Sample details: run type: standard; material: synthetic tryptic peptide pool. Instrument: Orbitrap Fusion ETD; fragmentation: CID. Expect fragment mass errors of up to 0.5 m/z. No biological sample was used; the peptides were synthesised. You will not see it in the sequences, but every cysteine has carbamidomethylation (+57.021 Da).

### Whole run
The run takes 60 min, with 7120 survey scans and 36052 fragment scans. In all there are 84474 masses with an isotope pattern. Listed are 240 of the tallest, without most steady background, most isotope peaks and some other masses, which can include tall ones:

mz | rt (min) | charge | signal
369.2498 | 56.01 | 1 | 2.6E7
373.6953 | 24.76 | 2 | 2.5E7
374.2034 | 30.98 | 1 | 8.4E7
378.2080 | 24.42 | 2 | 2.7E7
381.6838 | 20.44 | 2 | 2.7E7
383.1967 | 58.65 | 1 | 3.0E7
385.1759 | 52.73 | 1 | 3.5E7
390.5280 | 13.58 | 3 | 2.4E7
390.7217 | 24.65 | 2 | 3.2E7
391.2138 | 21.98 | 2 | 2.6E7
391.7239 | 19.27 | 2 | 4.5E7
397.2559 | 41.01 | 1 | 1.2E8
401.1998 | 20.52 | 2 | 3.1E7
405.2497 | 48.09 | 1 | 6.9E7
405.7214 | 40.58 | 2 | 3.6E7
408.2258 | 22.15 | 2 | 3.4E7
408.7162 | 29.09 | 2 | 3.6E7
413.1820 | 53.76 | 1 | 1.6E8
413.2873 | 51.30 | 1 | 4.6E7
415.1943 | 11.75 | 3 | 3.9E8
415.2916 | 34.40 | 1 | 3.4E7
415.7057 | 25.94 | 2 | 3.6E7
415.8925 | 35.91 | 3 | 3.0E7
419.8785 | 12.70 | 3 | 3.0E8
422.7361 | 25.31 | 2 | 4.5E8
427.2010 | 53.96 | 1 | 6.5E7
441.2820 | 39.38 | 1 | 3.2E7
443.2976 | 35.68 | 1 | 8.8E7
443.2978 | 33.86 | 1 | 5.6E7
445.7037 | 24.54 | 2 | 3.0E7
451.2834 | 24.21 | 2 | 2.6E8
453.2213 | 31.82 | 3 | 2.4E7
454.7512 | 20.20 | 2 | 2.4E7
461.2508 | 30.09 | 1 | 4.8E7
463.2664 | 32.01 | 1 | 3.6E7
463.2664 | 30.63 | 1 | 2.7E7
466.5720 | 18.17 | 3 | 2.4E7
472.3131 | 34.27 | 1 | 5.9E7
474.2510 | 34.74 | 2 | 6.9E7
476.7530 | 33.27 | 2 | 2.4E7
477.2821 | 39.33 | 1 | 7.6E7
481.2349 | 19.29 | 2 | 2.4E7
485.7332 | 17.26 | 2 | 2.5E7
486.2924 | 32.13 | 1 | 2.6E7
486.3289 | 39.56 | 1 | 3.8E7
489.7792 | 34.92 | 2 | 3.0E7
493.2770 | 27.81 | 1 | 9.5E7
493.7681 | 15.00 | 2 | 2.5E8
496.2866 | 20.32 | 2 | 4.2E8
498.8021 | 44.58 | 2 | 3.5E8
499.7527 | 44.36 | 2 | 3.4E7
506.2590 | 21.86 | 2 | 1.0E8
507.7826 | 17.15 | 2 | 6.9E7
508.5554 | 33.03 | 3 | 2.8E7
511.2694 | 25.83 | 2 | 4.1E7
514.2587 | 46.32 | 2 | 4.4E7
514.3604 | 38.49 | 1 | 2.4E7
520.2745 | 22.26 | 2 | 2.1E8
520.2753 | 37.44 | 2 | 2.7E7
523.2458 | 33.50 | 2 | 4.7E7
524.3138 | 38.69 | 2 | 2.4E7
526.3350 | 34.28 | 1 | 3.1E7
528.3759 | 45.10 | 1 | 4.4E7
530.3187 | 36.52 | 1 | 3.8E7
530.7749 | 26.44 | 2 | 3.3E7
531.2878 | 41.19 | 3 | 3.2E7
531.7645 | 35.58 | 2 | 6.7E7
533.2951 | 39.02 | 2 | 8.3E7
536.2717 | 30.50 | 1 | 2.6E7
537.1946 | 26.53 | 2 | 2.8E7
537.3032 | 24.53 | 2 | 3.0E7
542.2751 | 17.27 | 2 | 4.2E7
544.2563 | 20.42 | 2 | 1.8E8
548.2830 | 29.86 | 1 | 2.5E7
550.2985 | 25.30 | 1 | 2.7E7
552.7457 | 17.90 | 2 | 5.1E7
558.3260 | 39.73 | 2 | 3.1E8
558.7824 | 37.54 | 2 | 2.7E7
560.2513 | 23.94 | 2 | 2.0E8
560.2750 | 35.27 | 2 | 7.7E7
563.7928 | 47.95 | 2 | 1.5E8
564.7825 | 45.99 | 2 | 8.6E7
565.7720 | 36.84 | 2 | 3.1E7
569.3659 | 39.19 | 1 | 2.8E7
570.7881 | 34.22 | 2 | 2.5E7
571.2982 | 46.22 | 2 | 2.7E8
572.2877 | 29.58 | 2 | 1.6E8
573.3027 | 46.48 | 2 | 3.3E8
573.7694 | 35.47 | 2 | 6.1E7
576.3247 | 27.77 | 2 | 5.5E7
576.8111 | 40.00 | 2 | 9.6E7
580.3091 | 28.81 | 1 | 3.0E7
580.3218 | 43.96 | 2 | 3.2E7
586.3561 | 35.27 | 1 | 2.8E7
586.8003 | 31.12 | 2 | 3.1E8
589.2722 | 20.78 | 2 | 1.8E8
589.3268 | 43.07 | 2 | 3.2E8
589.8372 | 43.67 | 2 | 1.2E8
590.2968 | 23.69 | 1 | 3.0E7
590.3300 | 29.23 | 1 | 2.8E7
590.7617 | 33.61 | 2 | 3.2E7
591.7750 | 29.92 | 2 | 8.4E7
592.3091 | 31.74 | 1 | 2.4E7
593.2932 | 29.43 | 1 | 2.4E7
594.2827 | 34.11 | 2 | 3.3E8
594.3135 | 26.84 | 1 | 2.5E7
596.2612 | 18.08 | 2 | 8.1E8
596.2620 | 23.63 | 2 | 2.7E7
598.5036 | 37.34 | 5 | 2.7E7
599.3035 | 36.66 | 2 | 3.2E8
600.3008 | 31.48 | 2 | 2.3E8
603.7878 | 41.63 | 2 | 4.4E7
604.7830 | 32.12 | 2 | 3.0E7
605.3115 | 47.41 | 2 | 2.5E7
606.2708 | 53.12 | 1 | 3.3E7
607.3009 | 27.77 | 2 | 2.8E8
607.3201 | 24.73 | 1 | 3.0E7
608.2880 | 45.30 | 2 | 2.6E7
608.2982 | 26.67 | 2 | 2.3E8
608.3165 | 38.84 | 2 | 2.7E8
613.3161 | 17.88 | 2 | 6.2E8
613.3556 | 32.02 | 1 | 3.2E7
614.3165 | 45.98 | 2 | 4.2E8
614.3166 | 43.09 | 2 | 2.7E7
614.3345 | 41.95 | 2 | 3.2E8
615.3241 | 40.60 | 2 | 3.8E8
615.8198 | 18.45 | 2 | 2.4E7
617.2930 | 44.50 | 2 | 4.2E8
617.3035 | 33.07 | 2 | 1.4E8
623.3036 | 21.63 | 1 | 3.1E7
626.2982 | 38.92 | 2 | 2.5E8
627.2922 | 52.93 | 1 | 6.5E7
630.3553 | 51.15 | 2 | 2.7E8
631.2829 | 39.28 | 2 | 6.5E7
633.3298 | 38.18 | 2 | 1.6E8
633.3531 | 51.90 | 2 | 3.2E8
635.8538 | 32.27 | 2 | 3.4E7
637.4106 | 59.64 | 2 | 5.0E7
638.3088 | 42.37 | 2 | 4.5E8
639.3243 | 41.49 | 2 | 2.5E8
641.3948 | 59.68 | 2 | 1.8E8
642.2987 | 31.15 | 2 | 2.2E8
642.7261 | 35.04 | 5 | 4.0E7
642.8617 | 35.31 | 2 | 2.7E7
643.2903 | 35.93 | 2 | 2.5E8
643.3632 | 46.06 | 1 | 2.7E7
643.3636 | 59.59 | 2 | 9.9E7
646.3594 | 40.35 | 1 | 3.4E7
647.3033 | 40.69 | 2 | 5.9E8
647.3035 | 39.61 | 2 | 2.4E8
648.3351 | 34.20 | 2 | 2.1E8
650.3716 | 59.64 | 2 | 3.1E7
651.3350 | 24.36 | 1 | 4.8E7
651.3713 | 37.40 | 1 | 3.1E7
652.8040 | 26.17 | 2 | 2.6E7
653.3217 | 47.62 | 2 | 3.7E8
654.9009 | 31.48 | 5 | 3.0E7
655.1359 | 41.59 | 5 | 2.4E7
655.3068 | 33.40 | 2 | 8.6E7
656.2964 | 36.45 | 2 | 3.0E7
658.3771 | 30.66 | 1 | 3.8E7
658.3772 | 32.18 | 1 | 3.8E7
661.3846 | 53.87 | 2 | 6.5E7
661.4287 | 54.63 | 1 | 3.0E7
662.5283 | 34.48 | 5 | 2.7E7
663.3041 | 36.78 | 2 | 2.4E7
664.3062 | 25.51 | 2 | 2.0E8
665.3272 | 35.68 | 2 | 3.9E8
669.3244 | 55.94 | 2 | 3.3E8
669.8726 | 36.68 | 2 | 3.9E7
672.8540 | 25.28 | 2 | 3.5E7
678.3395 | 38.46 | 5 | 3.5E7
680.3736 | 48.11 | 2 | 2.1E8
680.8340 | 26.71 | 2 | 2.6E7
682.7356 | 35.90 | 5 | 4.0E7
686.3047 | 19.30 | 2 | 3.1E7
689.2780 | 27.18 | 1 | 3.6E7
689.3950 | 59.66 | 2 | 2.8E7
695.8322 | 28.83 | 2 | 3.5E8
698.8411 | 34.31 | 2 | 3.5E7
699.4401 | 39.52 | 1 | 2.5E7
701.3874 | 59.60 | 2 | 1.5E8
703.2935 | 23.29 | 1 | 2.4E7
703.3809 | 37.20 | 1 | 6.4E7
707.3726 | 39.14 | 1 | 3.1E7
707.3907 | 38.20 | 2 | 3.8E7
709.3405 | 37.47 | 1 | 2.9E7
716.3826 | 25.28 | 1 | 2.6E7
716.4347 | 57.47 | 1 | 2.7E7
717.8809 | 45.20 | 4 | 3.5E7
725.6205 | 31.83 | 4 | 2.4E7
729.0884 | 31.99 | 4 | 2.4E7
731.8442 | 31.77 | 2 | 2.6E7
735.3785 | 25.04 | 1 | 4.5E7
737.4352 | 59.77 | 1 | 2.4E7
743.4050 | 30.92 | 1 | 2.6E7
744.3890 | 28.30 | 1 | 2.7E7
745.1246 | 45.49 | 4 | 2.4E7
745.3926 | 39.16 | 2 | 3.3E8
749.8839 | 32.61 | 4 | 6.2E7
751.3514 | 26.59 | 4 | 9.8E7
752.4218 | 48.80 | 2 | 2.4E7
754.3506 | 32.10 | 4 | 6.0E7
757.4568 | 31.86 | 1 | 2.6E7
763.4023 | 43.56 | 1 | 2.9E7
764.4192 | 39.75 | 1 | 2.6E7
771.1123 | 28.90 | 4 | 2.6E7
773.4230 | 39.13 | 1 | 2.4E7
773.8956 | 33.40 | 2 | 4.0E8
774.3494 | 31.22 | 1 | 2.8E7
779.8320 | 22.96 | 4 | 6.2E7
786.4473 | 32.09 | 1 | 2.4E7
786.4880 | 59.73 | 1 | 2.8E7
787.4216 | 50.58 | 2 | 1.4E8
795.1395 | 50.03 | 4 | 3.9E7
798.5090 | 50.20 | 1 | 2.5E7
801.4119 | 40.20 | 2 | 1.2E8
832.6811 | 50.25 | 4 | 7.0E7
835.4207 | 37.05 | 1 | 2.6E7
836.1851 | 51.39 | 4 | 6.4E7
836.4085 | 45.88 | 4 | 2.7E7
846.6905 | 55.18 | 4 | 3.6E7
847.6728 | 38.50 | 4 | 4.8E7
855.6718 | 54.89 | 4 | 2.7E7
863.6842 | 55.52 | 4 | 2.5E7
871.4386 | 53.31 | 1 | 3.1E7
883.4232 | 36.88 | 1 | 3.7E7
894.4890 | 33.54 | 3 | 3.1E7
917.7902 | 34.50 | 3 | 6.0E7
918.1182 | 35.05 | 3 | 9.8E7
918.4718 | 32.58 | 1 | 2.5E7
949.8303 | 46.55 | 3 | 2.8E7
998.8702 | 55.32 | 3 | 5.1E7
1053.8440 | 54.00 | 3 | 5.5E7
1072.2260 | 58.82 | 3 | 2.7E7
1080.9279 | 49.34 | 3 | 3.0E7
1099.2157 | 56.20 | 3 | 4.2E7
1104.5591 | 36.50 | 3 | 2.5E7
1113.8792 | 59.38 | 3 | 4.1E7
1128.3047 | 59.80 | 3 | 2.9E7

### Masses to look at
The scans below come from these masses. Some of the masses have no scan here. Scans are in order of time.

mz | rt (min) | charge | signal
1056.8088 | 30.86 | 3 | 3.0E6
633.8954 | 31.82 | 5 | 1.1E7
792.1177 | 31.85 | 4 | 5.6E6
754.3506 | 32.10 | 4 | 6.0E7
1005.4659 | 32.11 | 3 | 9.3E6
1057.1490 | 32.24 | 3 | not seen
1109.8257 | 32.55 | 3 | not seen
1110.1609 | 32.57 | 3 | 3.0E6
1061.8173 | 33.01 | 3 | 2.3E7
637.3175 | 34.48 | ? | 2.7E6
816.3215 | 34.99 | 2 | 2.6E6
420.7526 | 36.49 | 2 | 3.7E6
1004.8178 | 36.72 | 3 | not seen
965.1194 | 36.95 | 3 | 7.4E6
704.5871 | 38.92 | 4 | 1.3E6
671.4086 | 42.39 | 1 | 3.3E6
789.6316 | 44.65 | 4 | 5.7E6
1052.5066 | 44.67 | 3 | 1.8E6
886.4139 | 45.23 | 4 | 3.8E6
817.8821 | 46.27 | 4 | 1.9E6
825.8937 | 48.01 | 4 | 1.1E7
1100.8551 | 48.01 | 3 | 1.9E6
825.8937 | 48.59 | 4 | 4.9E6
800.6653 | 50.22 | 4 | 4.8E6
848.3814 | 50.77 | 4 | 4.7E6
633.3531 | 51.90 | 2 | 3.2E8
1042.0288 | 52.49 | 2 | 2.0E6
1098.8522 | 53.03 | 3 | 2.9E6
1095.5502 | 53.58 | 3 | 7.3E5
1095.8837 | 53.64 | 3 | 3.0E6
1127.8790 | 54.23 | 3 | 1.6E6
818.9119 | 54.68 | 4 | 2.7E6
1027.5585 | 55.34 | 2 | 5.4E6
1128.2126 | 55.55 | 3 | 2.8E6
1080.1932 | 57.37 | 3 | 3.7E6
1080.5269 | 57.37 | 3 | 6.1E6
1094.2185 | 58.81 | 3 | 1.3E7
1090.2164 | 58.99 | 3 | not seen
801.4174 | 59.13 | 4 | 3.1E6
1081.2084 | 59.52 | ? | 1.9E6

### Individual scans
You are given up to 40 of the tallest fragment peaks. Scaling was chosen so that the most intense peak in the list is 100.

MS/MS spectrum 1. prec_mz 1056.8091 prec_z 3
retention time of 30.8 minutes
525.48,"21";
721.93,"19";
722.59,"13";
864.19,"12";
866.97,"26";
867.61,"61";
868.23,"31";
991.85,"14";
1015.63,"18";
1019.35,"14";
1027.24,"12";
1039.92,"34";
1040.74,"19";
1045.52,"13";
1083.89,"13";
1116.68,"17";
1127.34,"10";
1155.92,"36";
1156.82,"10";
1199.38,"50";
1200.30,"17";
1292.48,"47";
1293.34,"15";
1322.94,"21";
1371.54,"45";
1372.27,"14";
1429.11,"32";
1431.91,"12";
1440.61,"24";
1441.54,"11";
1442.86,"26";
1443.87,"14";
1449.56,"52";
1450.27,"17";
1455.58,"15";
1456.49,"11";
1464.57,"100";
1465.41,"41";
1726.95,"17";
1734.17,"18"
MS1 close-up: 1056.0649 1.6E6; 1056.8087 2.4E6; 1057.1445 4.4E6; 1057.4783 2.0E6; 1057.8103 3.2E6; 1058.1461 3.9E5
Annotated peaks: 1464.57 is y26^2 | 1440.61 is y13-NH3 | 1441.54 is y13-NH3 iso1
Ranked matches: {"THTGEKPCKSQDSDHPPSHDTQPGEHQK via the M+3 peak": "55%", "anything else": "45%"}

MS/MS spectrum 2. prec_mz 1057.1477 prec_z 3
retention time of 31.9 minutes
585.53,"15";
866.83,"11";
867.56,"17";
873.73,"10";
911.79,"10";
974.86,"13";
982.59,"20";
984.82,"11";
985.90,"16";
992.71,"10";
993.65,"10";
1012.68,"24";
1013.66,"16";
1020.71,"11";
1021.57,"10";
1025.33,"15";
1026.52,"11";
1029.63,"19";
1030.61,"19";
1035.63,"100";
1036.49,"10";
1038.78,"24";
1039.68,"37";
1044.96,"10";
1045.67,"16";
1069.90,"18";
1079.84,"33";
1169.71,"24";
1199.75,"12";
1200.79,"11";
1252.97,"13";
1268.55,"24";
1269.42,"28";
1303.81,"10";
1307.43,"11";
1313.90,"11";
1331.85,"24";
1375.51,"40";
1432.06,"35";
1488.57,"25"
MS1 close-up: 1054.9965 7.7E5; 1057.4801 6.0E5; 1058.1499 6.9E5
Annotated peaks: 1375.51 is y26^2 | 1432.06 is y27^2 | 1079.84 is y20^2 | 1488.57 is y28^2 | 1331.85 is y25^2 | 1169.71 is y11 | 1012.68 is b10 | 1013.66 is b10 iso1 | 585.53 is y11^2 | 974.86 is y18^2 | 1252.97 is y23^2 | 1307.43 is b25^2 | 992.71 is y28^3 or b19-NH3^2
Ranked matches: {"GHILSGTSCVPLGQCGCTDPAGSYHPVGER": "90%"}

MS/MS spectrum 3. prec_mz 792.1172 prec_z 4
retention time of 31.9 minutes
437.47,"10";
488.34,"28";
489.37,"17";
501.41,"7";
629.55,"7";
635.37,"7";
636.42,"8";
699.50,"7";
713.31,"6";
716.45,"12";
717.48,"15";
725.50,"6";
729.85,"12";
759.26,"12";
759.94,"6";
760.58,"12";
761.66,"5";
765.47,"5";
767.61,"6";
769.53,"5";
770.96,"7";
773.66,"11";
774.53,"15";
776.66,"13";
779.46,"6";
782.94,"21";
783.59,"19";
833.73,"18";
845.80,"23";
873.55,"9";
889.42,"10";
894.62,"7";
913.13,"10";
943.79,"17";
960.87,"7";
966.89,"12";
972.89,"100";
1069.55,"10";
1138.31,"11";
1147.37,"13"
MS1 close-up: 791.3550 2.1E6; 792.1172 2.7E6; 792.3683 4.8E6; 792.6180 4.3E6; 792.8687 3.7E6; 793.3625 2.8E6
Annotated peaks: 972.89 is y27^3 | 845.80 is y24^3 | 833.73 is y16^2 | 943.79 is y26^3 | 1147.37 is b21^2 | 913.13 is b25^3 | 437.47 is y8^2 | 873.55 is y8 | 501.41 is y5 | 629.55 is y6 | 894.62 is y25^3 | 713.31 is y21^3 | 767.61 is y22^3
Ranked matches: {"SYSFM[+15.9949]PHYPSSSLSSGHVHSTPFQAGTPR": "90%"}

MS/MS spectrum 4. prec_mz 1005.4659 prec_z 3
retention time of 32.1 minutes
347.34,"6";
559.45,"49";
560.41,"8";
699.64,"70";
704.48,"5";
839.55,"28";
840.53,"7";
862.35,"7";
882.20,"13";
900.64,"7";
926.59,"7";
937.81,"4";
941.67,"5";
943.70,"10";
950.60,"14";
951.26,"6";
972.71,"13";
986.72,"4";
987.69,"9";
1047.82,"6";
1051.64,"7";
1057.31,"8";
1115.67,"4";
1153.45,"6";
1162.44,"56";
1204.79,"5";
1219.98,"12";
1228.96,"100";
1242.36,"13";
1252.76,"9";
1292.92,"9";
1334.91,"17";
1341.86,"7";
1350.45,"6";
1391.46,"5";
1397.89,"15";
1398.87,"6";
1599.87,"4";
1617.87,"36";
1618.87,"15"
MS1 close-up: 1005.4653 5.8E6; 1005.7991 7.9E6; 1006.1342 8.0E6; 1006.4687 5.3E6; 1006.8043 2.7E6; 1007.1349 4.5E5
Annotated peaks: 1228.96 is b22^2 | 699.64 is y13^2 | 1162.44 is y21^2 | 559.45 is y5 | 1617.87 is b14 | 1334.91 is b24^2 | 1618.87 is b14 iso1 | 1397.89 is y13 | 950.60 is y17^2 or b17^2 | 882.20 is y16^2 | 972.71 is y26^3 | 1242.36 is y22^2 | 1219.98 is b22-H2O^2 | 943.70 is y25^3 | 1292.92 is y23^2 | 1252.76 is b11 | 560.41 is y5 iso1 | 1057.31 is y19^2 | 862.35 is y23^3 | 900.64 is y24^3 | 1153.45 is y21-H2O^2 | 347.34 is y3 | 1350.45 is y24^2 | 1398.87 is y13 iso1 | 1391.46 is b25^2 | 986.72 is y9 | 1599.87 is b14-H2O
Ranked matches: {"VSEDTCPLNVHSYDPQGEGRVDPDLSK": "99%"}

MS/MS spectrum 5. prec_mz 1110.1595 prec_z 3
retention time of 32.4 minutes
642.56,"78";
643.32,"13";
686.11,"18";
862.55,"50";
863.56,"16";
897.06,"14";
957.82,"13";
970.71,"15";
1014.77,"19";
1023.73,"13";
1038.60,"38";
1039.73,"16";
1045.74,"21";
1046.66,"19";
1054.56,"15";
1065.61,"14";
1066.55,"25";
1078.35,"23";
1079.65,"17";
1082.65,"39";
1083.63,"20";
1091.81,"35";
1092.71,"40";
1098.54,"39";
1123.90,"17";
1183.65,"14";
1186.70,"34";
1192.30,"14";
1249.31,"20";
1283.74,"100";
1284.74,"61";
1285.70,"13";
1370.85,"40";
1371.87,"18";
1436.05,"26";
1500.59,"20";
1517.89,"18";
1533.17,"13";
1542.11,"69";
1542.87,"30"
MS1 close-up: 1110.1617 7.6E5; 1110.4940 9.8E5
Annotated peaks: 1283.74 is y11 | 642.56 is y11^2 | 1542.11 is b27^2 | 1284.74 is y11 iso1 | 862.55 is y7 | 1370.85 is y12 | 1082.65 is b9 | 1038.60 is y27^3 | 1186.70 is y10 | 1083.63 is b9 iso1 | 1014.77 is b18-H2O^2 | 686.11 is y12^2 | 1371.87 is y12 iso1 | 1517.89 is y13 | 863.56 is y7 iso1 | 1065.61 is b9-NH3 | 1183.65 is y21-H2O^2 | 1023.73 is b18^2
Ranked matches: {"NTLENCVNHPCQ[+0.9840]ANASFSPPNIYNHSDAR": "25%", "NTLENCVNHPCQAN[+0.9840]ASFSPPNIYNHSDAR": "25%", "NTLEN[+0.9840]CVNHPCQANASFSPPNIYNHSDAR": "10%", "NTLENCVN[+0.9840]HPCQANASFSPPNIYNHSDAR": "10%", "anything else": "30%"}
The peaks do not settle the modification site.

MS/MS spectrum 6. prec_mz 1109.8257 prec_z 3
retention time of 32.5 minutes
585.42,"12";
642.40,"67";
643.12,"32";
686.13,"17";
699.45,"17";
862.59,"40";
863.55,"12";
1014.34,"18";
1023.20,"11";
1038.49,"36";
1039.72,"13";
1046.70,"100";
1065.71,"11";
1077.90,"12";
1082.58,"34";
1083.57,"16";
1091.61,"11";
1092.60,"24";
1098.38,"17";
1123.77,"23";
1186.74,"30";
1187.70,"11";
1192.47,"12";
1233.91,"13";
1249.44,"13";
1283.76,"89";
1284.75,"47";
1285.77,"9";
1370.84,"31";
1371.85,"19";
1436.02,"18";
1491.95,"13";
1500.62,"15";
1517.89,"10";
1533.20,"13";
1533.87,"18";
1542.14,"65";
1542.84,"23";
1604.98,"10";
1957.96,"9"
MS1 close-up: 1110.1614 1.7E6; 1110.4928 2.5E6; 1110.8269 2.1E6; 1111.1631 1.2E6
Annotated peaks: 1283.76 is y11 | 642.40 is y11^2 | 1542.14 is b27^2 | 1284.75 is y11 iso1 | 862.59 is y7 or b15^2 | 1038.49 is y27^3 | 1082.58 is b9 | 1370.84 is y12 | 1186.74 is y10 | 1123.77 is y20^2 | 1371.85 is y12 iso1 | 1014.34 is b18-H2O^2 | 1436.02 is y25^2 | 699.45 is y6 | 686.13 is y12^2 | 1083.57 is b9 iso1 | 1500.62 is y26^2 | 1249.44 is y22^2 | 1233.91 is b22^2 | 585.42 is y5 | 1192.47 is y21^2 | 1023.20 is b18^2 | 1187.70 is y10 iso1 | 1604.98 is y14 | 1517.89 is y13 | 1957.96 is b17
Ranked matches: {"NTLENCVNHPCQANASFSPPNIYNHSDAR": "99%"}

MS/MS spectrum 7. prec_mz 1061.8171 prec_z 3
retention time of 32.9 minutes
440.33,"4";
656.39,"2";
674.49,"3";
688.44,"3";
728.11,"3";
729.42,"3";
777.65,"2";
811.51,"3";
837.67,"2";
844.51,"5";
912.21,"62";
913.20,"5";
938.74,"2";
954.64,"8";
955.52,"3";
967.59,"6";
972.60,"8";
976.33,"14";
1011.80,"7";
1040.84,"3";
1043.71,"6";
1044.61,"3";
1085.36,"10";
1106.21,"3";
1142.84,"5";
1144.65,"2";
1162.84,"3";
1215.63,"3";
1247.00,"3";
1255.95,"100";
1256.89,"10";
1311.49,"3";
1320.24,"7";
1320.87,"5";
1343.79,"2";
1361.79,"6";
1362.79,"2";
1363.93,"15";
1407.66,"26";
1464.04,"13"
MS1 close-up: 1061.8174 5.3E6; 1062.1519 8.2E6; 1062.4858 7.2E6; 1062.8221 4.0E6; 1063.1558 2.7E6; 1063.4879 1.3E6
Annotated peaks: 1255.95 is y23^2 | 912.21 is y17^2 | 1363.93 is y25^2 | 976.33 is y18^2 or y27^3 | 1464.04 is y27^2 | 1085.36 is y20^2 | 1011.80 is y19^2 | 1320.24 is y24^2 | 1142.84 is y21^2 | 440.33 is b4-H2O | 688.44 is y7-H2O | 1215.63 is b11-H2O | 674.49 is b6 | 777.65 is y14^2 | 656.39 is b6-H2O
Ranked matches: {"EQISSEPEDFAQPGDVYSQRDVTGTGENK": "90%"}

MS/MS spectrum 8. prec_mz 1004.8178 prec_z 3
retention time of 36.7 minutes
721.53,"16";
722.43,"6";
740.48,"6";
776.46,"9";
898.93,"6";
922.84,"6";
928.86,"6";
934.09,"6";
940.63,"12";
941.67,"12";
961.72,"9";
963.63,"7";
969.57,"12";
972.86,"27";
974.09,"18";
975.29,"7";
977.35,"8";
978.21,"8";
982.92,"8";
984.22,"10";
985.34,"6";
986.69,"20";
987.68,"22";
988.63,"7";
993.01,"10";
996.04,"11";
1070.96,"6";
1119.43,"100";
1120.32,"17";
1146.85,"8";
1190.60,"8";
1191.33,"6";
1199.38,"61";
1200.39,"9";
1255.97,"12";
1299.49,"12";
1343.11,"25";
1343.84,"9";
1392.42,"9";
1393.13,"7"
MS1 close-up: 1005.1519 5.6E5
Annotated peaks: 1119.43 is y20^2 | 1199.38 is y21^2 | 721.53 is y6 | 1255.97 is y22^2 | 1299.49 is y23^2 | 776.46 is b7 | 1392.42 is y25^2 | 1146.85 is b21^2 | 963.63 is y8 | 722.43 is y6 iso1
Ranked matches: {"TQVSSLCPEPPEAGVSHLCLEPPNTHR": "90%"}

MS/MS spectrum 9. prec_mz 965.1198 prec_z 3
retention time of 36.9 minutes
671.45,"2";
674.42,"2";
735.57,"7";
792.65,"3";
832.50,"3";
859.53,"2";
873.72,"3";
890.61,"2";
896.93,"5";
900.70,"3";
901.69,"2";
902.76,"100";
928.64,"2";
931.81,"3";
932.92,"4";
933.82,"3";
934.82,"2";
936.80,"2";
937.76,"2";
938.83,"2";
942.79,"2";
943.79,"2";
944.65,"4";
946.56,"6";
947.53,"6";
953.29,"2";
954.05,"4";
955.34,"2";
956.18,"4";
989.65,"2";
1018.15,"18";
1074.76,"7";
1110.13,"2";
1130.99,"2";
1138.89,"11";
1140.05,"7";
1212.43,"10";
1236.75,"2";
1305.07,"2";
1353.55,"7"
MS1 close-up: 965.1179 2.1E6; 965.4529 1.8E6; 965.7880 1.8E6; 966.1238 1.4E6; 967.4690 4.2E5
Annotated peaks: 902.76 is y28^3 | 1018.15 is y21^2 | 1138.89 is y24^2 | 1212.43 is y25^2 | 735.57 is y16^2 | 1074.76 is y22^2 | 954.05 is y19^2 | 832.50 is y8 | 792.65 is y17^2 | 859.53 is b9 | 1110.13 is y23^2 | 674.42 is y6
Ranked matches: {"TSPGQFGALGACYNPGGQLGGASAGAYHAR": "99%"}

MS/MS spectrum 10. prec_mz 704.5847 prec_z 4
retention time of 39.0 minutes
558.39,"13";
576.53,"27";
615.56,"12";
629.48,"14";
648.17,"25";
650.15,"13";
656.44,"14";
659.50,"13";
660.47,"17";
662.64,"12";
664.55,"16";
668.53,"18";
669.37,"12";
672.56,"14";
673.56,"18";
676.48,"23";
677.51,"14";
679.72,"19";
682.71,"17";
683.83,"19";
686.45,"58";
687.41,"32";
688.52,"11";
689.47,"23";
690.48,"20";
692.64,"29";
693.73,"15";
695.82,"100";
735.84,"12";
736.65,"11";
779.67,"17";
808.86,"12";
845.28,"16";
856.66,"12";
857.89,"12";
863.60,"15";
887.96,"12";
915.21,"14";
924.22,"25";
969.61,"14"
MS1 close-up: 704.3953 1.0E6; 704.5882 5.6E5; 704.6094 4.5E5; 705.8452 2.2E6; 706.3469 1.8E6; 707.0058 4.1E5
Annotated peaks: 924.22 is y17^2 or b19^2 | 673.56 is y5 or b14^2 | 779.67 is y14^2 | 845.28 is y15^2 | 969.61 is y8 or b10 | 656.44 is b7 | 856.66 is b9
Ranked matches: {"PGGSYGHLSIGTMSPSLGFPAQM[+15.9949]NHQK": "65%", "anything else": "35%"}

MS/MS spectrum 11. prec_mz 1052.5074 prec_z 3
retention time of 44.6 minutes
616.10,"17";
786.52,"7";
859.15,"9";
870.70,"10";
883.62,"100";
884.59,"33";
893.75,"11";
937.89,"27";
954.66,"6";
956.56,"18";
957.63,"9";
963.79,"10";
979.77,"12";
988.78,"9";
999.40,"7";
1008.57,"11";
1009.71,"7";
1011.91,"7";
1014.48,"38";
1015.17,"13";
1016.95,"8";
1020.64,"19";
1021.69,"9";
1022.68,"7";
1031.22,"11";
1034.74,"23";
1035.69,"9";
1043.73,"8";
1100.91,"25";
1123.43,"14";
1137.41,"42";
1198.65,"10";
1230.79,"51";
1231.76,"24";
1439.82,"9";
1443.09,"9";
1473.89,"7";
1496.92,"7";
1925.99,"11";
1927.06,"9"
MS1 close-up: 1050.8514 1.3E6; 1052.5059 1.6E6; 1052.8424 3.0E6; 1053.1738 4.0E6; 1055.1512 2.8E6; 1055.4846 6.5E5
Annotated peaks: 883.62 is y9 | 1230.79 is y12 | 1137.41 is b21^2 | 1014.48 is y29^3 | 884.59 is y9 iso1 | 937.89 is y27^3 | 1100.91 is y21^2 | 1231.76 is y12 iso1 | 1020.64 is y10 | 956.56 is b9 | 616.10 is y12^2 | 979.77 is y19^2 | 1925.99 is b18 | 1198.65 is b11 | 963.79 is b18^2 | 870.70 is b17^2 | 1927.06 is b18 iso1 | 1443.09 is b28^2 | 957.63 is b9 iso1 | 1021.69 is y10 iso1 | 859.15 is y16^2 | 1439.82 is b14 | 1473.89 is y14 | 1496.92 is b15 | 786.52 is y8 | 1011.91 is b19^2 | 954.66 is b18-H2O^2
Ranked matches: {"DTEGPRQGDLEAGLGWGWPLHPGSNQGAPR": "90%"}

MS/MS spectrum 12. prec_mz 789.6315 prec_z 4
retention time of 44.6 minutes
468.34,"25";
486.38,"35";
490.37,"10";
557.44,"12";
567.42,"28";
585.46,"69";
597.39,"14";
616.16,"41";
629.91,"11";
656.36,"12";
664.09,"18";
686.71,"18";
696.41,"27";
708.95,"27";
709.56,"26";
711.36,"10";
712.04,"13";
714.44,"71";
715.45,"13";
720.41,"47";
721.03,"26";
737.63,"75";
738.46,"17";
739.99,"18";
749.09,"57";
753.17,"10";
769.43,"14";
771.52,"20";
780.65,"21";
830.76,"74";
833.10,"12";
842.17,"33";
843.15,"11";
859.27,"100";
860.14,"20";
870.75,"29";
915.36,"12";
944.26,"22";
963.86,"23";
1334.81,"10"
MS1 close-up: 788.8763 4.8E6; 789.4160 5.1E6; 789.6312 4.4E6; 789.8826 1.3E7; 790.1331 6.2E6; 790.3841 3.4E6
The same neutral mass as scan 11, in a different charge state and at about the same time. The peaks in common include scan 11's b17^2, b18^2, y12^2 and y16^2.
Annotated peaks: 859.27 is y16^2 | 737.63 is y14^2 | 830.76 is y15^2 | 749.09 is b15^2 | 720.41 is b14^2 | 616.16 is y12^2 | 842.17 is b16^2 | 870.75 is b17^2 | 696.41 is y20^3 | 708.95 is y13^2 | 963.86 is b18^2 | 944.26 is y18^2 | 664.09 is b13^2 | 739.99 is b15-H2O^2 | 769.43 is y8-NH3 | 915.36 is y17^2 | 656.36 is b6 | 629.91 is y18^3 | 711.36 is y7-H2O or b14-H2O^2
Ranked matches: {"DTEGPRQGDLEAGLGWGWPLHPGSNQGAPR": "90%"}

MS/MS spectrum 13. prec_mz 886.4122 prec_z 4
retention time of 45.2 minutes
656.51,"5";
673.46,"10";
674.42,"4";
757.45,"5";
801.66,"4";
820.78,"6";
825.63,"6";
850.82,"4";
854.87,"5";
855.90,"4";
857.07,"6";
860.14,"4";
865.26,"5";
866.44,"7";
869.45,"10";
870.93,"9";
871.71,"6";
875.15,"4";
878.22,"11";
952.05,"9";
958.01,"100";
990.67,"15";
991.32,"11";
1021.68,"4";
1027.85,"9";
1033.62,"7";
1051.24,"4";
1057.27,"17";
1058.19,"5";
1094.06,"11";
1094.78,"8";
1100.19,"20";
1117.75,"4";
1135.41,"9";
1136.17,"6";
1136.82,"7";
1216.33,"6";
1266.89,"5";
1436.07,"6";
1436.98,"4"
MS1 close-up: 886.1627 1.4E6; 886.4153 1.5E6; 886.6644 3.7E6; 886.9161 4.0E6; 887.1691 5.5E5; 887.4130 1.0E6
Annotated peaks: nothing assigned
Ranked matches: no reliable match

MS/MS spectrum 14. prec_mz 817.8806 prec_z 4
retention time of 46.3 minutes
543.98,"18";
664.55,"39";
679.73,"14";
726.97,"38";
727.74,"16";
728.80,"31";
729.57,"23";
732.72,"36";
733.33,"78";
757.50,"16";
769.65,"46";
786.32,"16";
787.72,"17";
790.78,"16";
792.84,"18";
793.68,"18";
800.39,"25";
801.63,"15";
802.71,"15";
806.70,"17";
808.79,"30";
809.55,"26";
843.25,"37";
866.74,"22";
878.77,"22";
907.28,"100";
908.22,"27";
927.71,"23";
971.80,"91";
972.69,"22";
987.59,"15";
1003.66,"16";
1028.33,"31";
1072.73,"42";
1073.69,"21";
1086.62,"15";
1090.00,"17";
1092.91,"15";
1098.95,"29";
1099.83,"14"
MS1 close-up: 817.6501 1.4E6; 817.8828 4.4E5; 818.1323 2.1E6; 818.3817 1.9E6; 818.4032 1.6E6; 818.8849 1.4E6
Annotated peaks: 907.28 is y16^2 | 971.80 is y17^2 | 769.65 is y13^2 | 664.55 is b11^2 | 843.25 is y14^2 | 1028.33 is y18^2 | 728.80 is b12^2 or y19^3 | 866.74 is b15^2 | 878.77 is y15^2 | 543.98 is b9^2 | 792.84 is b14^2 | 757.50 is b13^2 | 987.59 is b8 | 1086.62 is b9
Ranked matches: {"HQCEDIFGVQLEGAFPDTM[+15.9949]TKCAELLSR": "90%"}

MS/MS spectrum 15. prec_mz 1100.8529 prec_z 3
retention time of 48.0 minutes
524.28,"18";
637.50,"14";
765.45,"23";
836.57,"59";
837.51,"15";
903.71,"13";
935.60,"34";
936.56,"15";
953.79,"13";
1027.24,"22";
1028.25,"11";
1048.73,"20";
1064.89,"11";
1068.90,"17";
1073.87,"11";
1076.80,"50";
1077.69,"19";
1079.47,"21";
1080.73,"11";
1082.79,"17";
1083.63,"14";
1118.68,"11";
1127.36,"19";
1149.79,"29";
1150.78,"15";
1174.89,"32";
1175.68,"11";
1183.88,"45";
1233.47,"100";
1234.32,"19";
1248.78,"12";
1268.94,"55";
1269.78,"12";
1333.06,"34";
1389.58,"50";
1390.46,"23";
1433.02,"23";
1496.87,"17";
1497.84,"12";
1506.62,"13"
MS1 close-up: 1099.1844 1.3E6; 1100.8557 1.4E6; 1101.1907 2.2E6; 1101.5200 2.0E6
Annotated peaks: 1233.47 is b21^2 | 836.57 is y7 | 1268.94 is b22^2 | 1389.58 is b24^2 | 1076.80 is b18^2 | 1183.88 is b20^2 | 935.60 is y8 | 1333.06 is b23^2 | 1174.89 is b20-H2O^2 | 1149.79 is y10 | 765.45 is y6 | 1433.02 is b25^2 | 1027.24 is b17^2 | 1048.73 is y9 | 1127.36 is b19^2 | 524.28 is y4 | 936.56 is y8 iso1 | 837.51 is y7 iso1 | 1150.78 is y10 iso1 | 637.50 is y5 | 1506.62 is b26^2 | 953.79 is y18^2 | 1248.78 is y11
Ranked matches: {"HLYFLHYEYEPAADSTDVTLVAQLSM[+15.9949]DR": "90%"}

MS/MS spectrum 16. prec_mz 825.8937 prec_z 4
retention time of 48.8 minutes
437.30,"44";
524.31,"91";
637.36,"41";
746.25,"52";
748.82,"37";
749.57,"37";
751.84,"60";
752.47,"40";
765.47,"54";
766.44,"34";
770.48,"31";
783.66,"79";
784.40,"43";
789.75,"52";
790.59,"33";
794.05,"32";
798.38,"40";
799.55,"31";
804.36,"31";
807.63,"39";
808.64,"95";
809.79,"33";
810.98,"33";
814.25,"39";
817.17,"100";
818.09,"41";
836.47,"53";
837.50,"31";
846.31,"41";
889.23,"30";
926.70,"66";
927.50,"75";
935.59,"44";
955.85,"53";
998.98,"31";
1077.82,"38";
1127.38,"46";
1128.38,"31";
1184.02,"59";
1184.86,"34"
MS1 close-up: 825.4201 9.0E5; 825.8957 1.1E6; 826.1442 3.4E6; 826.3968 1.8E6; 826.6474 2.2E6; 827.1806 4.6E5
Same neutral mass as scan 15, in a different charge state. Shared peaks include scan 15's b19^2, y4, y5, y6, y7 and y8.
Annotated peaks: 524.31 is y4 | 765.47 is y6 | 836.47 is y7 | 1127.38 is b19^2 | 935.59 is y8 | 437.30 is y3 | 637.36 is y5 | 766.44 is y6 iso1 | 837.50 is y7 iso1
Ranked matches: {"HLYFLHYEYEPAADSTDVTLVAQLSM[+15.9949]DR": "90%"}

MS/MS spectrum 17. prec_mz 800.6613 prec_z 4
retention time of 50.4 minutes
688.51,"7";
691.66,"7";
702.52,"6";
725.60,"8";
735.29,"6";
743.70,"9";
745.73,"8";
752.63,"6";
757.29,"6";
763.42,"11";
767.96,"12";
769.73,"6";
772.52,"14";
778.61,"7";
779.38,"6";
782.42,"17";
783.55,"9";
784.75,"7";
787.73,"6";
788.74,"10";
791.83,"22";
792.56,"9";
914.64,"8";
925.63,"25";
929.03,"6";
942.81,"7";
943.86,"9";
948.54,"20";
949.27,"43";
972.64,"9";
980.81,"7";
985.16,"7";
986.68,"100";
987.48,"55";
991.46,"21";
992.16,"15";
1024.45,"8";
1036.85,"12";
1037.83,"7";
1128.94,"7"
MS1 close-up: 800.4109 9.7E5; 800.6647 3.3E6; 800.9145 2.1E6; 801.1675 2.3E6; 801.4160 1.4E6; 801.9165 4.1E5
Annotated peaks: nothing assigned
Ranked matches: no reliable match

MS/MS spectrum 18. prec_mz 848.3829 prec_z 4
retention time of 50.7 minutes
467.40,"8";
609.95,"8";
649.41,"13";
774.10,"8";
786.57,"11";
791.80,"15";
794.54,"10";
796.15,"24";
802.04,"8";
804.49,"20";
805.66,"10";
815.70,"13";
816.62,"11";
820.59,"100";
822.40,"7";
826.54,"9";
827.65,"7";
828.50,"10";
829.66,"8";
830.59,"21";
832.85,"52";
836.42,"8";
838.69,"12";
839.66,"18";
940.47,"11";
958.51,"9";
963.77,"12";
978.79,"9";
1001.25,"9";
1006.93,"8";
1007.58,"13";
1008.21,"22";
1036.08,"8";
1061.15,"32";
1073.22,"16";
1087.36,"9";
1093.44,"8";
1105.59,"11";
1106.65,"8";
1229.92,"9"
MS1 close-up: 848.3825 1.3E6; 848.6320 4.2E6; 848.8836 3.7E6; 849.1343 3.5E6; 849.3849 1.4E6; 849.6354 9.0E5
Annotated peaks: 1061.15 is y27^3 | 1073.22 is b28^3 | 791.80 is y20^3 | 649.41 is y5 | 838.69 is y14^2 | 963.77 is y16^2 | 786.57 is y6 | 1105.59 is y9 | 940.47 is y24^3 | 978.79 is y25^3 or b17^2 | 1229.92 is b22^2 | 1006.93 is y17^2 | 1093.44 is y28^3 | 467.40 is y7^2 | 609.95 is y10^2 | 1106.65 is y9 iso1 | 802.04 is b14^2
Ranked matches: {"LPCSDNCTALM[+15.9949]VSHILQSELGDFHEETDR": "99%"}

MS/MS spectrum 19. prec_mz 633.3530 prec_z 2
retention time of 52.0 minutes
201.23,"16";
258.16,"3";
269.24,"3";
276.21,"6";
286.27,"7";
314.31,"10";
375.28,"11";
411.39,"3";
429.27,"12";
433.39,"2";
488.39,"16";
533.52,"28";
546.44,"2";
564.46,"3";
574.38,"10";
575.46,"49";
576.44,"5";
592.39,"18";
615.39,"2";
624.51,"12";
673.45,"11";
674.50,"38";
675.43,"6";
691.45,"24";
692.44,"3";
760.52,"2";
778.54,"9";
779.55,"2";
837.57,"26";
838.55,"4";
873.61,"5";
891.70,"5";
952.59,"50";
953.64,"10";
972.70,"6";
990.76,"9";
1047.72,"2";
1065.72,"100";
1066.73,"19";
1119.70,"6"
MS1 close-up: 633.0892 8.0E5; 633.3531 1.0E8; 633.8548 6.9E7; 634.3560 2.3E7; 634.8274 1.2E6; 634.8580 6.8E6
Annotated peaks: nothing assigned
Ranked matches: unidentified

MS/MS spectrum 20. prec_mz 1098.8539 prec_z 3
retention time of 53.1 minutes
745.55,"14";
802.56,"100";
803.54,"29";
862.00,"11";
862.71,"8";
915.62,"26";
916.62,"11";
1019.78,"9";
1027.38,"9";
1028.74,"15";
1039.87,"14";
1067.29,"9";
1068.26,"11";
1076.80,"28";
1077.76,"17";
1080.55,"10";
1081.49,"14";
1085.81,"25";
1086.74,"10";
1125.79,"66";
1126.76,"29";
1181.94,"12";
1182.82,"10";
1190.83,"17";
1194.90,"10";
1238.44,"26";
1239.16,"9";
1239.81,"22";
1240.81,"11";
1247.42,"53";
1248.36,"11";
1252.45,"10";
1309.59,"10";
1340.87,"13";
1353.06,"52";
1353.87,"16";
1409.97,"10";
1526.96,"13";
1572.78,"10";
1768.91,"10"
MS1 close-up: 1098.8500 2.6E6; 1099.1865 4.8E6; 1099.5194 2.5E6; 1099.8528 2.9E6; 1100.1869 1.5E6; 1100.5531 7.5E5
Annotated peaks: 802.56 is y7 | 1125.79 is y10 | 1247.42 is b22^2 | 1353.06 is y24^2 | 1126.76 is y10 iso1 | 803.54 is y7 iso1 | 1076.80 is b19-H2O^2 | 915.62 is y8 | 1085.81 is b19^2 | 1239.81 is y11 | 1190.83 is b21^2 | 1028.74 is y9 | 745.55 is y6 | 1039.87 is y19^2 | 1526.96 is y14 | 1340.87 is y12 | 916.62 is y8 iso1 | 862.00 is y16^2 | 1240.81 is y11 iso1 | 1572.78 is b13 | 1252.45 is y22^2 | 1194.90 is y21^2 | 1768.91 is b15 | 1309.59 is y23^2 | 1019.78 is b18-H2O^2
Ranked matches: {"SETCISNDFYSHMPVGETNPLIGSLLQER": "99%"}

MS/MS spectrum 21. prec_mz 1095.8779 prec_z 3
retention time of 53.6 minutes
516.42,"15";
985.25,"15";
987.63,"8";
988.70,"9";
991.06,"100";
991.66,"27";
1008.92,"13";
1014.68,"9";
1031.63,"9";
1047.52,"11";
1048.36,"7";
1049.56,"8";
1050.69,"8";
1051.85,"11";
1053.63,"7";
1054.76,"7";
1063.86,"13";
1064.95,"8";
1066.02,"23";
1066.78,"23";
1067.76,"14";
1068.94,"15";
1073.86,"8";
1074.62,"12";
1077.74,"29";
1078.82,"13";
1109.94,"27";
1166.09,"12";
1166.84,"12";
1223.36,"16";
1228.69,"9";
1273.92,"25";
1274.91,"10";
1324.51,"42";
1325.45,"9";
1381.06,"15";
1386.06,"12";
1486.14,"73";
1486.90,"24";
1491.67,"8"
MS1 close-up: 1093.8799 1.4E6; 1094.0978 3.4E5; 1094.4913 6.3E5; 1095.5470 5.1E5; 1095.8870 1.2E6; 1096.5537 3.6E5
Annotated peaks: 1486.14 is y26^2 | 1324.51 is y23^2 | 1066.78 is y18^2 | 1381.06 is b14 or y24^2 | 516.42 is y4 | 1166.84 is y20^2 | 1386.06 is b26^2
Ranked matches: {"GSGIPLLTTNLSPQ[+0.9840]CLSLLHAM[+15.9949]VAYDPDER": "25%", "GSGIPLLTTN[+0.9840]LSPQCLSLLHAM[+15.9949]VAYDPDER": "15%", "anything else": "60%"}
The peaks do not settle the modification site.

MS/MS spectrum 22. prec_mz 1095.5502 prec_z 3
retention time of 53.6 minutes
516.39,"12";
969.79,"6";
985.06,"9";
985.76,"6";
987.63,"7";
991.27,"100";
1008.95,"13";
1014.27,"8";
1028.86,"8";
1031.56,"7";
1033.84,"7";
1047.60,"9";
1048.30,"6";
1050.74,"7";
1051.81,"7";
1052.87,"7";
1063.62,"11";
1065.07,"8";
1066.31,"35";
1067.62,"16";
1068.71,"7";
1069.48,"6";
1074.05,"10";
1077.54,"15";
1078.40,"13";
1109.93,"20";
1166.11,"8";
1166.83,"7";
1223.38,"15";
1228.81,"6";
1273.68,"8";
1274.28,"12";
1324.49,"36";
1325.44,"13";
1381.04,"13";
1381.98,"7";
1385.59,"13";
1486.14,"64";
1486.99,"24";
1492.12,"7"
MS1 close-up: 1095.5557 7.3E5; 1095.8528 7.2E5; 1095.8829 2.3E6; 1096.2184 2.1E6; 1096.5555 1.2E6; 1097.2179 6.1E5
Annotated peaks: 991.27 is y26^3 | 1486.14 is y26^2 | 1324.49 is y23^2 | 1066.31 is y18^2 | 1109.93 is y19^2 | 1067.62 is b11 | 1223.38 is y21^2 | 1385.59 is b26^2 | 1381.04 is y24^2 | 1008.95 is y17-NH3^2 or y17-H2O^2 | 516.39 is y4 | 1047.60 is y28^3 | 1273.68 is y22^2 | 1028.86 is y27^3 | 1166.11 is y20^2 | 1068.71 is b11 iso1
Ranked matches: {"GSGIPLLTTNLSPQCLSLLHAM[+15.9949]VAYDPDER": "90%"}

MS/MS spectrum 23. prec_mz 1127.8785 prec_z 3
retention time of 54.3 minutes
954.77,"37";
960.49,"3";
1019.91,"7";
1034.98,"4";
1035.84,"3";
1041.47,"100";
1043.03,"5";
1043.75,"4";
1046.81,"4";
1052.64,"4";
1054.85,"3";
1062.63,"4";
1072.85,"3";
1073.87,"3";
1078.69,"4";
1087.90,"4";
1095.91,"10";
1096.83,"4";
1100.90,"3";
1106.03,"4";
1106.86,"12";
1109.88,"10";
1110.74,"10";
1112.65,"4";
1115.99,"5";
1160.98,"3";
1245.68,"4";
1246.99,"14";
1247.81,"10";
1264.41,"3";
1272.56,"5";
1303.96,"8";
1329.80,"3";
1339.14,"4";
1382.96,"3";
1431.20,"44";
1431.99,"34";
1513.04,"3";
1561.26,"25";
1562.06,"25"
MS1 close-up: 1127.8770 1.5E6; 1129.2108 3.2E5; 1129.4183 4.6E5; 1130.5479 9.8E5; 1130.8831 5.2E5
Annotated peaks: 1041.47 is y27^3 | 1431.20 is y25^2 | 954.77 is y25^3 | 1561.26 is y27^2 | 1246.99 is y21^2 | 1339.14 is y23^2 | 1382.96 is y24^2 | 1513.04 is y26^2
Ranked matches: {"M[+15.9949]LPYPSALGDQYWEEILLPKNGENVETMK": "90%"}

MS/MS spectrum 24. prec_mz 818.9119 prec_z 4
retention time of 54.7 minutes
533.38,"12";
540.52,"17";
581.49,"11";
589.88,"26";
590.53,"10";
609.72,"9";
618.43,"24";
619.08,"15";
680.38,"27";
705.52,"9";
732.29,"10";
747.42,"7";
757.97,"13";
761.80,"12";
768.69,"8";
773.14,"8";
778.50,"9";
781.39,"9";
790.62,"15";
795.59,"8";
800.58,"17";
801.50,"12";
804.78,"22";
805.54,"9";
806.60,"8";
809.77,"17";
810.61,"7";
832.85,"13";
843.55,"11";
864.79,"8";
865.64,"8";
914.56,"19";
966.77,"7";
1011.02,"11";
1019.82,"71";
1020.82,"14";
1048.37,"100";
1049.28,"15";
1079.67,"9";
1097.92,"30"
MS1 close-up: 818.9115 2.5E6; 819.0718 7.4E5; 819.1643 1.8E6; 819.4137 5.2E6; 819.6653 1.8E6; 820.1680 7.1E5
Annotated peaks: 1048.37 is y18^2 | 1019.82 is y17^2 | 1097.92 is y19^2 | 680.38 is y5 | 589.88 is b11^2 | 618.43 is b12^2 | 540.52 is b10^2 | 533.38 is y4 | 843.55 is y6 | 732.29 is y19^3 | 778.50 is b7 | 781.39 is y20^3 | 1079.67 is b10 | 773.14 is b15^2
Ranked matches: {"GEHNLLNPGFVGPLVNIHTGDTFYFPNFR": "90%"}

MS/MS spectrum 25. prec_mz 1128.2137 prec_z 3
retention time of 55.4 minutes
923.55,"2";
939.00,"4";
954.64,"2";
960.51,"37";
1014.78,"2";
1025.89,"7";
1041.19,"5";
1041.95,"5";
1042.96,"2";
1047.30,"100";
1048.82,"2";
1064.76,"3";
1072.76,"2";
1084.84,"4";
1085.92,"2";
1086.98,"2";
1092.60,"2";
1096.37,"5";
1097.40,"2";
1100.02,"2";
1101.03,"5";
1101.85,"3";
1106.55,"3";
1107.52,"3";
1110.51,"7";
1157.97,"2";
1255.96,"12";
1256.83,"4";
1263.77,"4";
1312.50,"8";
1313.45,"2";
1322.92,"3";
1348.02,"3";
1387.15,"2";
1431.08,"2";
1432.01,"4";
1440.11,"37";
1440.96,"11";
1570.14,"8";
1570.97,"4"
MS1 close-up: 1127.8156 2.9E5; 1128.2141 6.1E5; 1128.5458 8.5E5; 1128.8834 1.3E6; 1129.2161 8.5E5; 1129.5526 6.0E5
Annotated peaks: 1047.30 is y27^3 | 960.51 is y25^3 | 1440.11 is y25^2 | 1255.96 is y21^2 | 1263.77 is y11 | 923.55 is y8
Ranked matches: {"MLPYPSALGDQYWEEILLPKN[+0.9840]GENVETM[+15.9949]K": "45%", "MLPYPSALGDQYWEEILLPKNGEN[+0.9840]VETM[+15.9949]K": "5%", "anything else": "50%"}
The peaks do not settle the modification site.

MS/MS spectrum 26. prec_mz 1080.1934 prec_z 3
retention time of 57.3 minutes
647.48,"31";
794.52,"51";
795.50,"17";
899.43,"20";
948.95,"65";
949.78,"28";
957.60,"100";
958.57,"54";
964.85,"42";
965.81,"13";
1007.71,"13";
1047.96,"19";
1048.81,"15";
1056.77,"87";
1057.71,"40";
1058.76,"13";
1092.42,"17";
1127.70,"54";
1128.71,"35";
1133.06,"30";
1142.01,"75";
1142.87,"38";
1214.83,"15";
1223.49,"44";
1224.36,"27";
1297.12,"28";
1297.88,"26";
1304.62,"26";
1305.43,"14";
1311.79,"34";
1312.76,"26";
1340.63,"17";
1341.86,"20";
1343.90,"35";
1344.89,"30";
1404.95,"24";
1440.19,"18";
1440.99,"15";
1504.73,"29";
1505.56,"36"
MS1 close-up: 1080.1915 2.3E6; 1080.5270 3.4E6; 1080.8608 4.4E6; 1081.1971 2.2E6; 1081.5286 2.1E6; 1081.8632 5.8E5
Annotated peaks: 957.60 is y8 | 1056.77 is b19^2 or y9 | 1142.01 is b21^2 | 1127.70 is y10 | 958.57 is y8 iso1 | 794.52 is y7 | 1223.49 is b22^2 | 964.85 is y17^2 | 1128.71 is y10 iso1 | 1311.79 is b12 | 647.48 is y6 | 1297.12 is b23^2 | 1312.76 is b12 iso1 | 1304.62 is y23^2 | 1341.86 is y12 | 1440.19 is b26^2 | 1092.42 is b20^2 | 795.50 is y7 iso1 | 1340.63 is b24^2
Ranked matches: {"AATFQLPGHQEMPLTFQDVAVYFSQAEGR": "90%"}

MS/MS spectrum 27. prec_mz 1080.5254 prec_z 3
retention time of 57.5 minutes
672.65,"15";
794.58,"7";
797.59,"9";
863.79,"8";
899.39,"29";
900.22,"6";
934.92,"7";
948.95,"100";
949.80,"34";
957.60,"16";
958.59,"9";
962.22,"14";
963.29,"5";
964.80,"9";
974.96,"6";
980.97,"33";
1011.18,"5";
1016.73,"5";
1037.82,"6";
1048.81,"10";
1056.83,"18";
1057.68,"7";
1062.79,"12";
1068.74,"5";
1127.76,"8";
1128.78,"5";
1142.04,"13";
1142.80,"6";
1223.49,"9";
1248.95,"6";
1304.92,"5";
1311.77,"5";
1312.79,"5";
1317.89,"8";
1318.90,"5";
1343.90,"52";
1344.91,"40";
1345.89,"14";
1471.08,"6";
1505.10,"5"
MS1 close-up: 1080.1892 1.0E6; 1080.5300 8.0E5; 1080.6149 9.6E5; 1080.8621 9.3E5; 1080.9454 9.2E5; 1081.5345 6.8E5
Annotated peaks: 1056.83 is y9 | 957.60 is y8 | 1142.04 is b21^2 | 958.59 is y8 iso1 | 1127.76 is y10 | 794.58 is y7 | 1057.68 is y9 iso1 | 1311.77 is b12 | 1505.10 is b27^2 | 1312.79 is b12 iso1 | 1304.92 is y23^2 | 1128.78 is y10 iso1
Ranked matches: {"AATFQLPGHQEMPLTFQ[+0.9840]DVAVYFSQAEGR": "35%", "AATFQLPGHQEMPLTFQDVAVYFSQAEGR via the M+1 peak": "25%", "AATFQLPGHQ[+0.9840]EMPLTFQDVAVYFSQAEGR": "15%", "AATFQ[+0.9840]LPGHQEMPLTFQDVAVYFSQAEGR": "10%", "anything else": "15%"}

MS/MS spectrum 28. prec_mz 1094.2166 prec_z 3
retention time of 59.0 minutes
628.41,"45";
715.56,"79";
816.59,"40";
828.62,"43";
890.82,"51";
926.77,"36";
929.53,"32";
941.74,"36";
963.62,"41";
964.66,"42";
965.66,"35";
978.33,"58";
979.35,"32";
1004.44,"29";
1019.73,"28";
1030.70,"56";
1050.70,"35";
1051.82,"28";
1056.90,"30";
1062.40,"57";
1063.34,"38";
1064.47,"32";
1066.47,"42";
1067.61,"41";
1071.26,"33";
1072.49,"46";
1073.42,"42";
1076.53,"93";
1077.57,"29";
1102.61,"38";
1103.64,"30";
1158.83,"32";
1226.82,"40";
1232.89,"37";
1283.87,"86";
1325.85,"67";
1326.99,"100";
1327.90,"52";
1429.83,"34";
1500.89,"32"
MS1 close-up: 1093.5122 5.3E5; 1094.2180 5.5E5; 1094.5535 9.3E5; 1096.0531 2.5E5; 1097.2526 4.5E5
Annotated peaks: 1283.87 is b23^2 | 715.56 is y6 | 1325.85 is y11 | 890.82 is y15^2 | 628.41 is y5 | 828.62 is y7 | 941.74 is y8 | 1004.44 is b9
Ranked matches: {"SSYDAQ[+0.9840]THLVPMVAPDELPTWILSPQDLR": "55%", "SSYDAQTHLVPMVAPDELPTWILSPQDLR via the M+1 peak": "25%", "anything else": "20%"}
Either deamidation, or the instrument picked a heavier isotope.

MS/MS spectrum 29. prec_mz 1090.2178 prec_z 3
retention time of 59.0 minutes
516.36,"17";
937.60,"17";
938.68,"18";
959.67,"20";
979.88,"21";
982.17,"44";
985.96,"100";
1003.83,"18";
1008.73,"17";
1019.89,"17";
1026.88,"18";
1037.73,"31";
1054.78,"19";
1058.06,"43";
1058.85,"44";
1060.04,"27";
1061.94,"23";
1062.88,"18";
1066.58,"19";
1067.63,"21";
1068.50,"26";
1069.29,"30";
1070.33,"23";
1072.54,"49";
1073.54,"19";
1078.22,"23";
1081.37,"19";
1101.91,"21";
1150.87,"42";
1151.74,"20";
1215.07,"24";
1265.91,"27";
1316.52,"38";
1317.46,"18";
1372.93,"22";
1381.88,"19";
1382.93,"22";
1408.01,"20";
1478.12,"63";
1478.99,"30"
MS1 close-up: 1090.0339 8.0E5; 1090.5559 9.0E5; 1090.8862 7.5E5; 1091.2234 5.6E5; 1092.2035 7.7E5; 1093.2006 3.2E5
Relative to scan 22, the neutral mass is about 16.00 Da lighter. Shared peaks include that scan's b11 and y4. Moved by the same mass, divided by the ion's charge: that scan's y18^2 to 1058.06, y19^2 to 1101.91, y21^2 to 1215.07, y22^2 to 1265.91, y23^2 to 1316.52.
Annotated peaks: 985.96 is y26^3 | 1478.12 is y26^2 | 1058.06 is y18^2 | 1316.52 is y23^2 | 1265.91 is y22^2 | 1215.07 is y21^2 | 1372.93 is y24^2 | 1067.63 is b11 | 1101.91 is y19^2 | 516.36 is y4 | 937.60 is b10-NH3
Ranked matches: {"GSGIPLLTTNLSPQCLSLLHAMVAYDPDER": "90%"}

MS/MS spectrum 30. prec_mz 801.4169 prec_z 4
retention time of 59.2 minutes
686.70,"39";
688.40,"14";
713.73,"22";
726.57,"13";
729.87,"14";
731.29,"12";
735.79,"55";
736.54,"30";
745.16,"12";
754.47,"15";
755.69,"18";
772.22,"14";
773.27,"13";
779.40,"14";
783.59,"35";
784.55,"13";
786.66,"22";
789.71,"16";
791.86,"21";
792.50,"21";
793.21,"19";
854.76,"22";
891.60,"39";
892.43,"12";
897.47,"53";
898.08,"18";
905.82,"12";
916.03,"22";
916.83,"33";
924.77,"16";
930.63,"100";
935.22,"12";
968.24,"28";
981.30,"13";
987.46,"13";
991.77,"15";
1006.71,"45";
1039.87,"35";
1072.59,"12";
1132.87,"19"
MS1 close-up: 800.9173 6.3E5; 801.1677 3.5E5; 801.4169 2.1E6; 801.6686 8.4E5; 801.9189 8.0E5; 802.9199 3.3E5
Annotated peaks: 897.47 is y24^3 | 1039.87 is y18^2 | 786.66 is y14^2 | 1132.87 is y20^2 | 754.47 is b7
Ranked matches: {"ANDLVQLAISVTEEM[+15.9949]LPIHQDELLAHTGK via the M+1 peak": "70%", "anything else": "30%"}

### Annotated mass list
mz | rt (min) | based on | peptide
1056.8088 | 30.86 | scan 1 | THTGEKPCKSQDSDHPPSHDTQPGEHQK via the M+3 peak (uncertain)
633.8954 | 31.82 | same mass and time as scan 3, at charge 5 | SYSFM[+15.9949]PHYPSSSLSSGHVHSTPFQAGTPR
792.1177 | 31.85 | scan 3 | SYSFM[+15.9949]PHYPSSSLSSGHVHSTPFQAGTPR
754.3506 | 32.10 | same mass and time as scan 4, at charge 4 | VSEDTCPLNVHSYDPQGEGRVDPDLSK
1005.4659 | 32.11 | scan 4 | VSEDTCPLNVHSYDPQGEGRVDPDLSK
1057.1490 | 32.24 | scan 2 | GHILSGTSCVPLGQCGCTDPAGSYHPVGER
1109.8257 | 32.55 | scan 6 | NTLENCVNHPCQANASFSPPNIYNHSDAR
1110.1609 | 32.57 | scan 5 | NTLENCVNHPCQ[+0.9840]ANASFSPPNIYNHSDAR (only a guess)
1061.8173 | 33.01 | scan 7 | EQISSEPEDFAQPGDVYSQRDVTGTGENK
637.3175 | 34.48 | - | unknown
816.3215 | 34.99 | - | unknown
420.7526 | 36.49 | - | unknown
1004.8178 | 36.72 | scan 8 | TQVSSLCPEPPEAGVSHLCLEPPNTHR
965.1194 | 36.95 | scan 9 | TSPGQFGALGACYNPGGQLGGASAGAYHAR
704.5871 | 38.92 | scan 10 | PGGSYGHLSIGTMSPSLGFPAQM[+15.9949]NHQK (uncertain)
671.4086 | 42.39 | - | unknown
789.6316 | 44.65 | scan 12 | DTEGPRQGDLEAGLGWGWPLHPGSNQGAPR
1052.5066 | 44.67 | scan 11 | DTEGPRQGDLEAGLGWGWPLHPGSNQGAPR
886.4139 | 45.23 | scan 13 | unknown
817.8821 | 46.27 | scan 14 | HQCEDIFGVQLEGAFPDTM[+15.9949]TKCAELLSR
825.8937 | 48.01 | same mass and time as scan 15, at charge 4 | HLYFLHYEYEPAADSTDVTLVAQLSM[+15.9949]DR
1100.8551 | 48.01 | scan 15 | HLYFLHYEYEPAADSTDVTLVAQLSM[+15.9949]DR
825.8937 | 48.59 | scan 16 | HLYFLHYEYEPAADSTDVTLVAQLSM[+15.9949]DR
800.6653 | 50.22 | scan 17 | unknown
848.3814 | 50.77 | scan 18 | LPCSDNCTALM[+15.9949]VSHILQSELGDFHEETDR
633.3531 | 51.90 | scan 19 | unknown
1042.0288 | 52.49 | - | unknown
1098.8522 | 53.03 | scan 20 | SETCISNDFYSHMPVGETNPLIGSLLQER
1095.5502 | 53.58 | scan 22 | GSGIPLLTTNLSPQCLSLLHAM[+15.9949]VAYDPDER
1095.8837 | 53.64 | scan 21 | GSGIPLLTTNLSPQ[+0.9840]CLSLLHAM[+15.9949]VAYDPDER (only a guess)
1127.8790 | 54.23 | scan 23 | M[+15.9949]LPYPSALGDQYWEEILLPKNGENVETMK
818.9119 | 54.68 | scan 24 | GEHNLLNPGFVGPLVNIHTGDTFYFPNFR
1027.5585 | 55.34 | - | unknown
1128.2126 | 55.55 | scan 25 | MLPYPSALGDQYWEEILLPKN[+0.9840]GENVETM[+15.9949]K (only a guess)
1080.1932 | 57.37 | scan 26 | AATFQLPGHQEMPLTFQDVAVYFSQAEGR
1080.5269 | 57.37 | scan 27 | AATFQLPGHQEMPLTFQ[+0.9840]DVAVYFSQAEGR (modification uncertain)
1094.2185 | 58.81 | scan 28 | SSYDAQ[+0.9840]THLVPMVAPDELPTWILSPQDLR (uncertain)
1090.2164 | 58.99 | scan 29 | GSGIPLLTTNLSPQCLSLLHAMVAYDPDER
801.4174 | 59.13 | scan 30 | ANDLVQLAISVTEEM[+15.9949]LPIHQDELLAHTGK via the M+1 peak (uncertain)
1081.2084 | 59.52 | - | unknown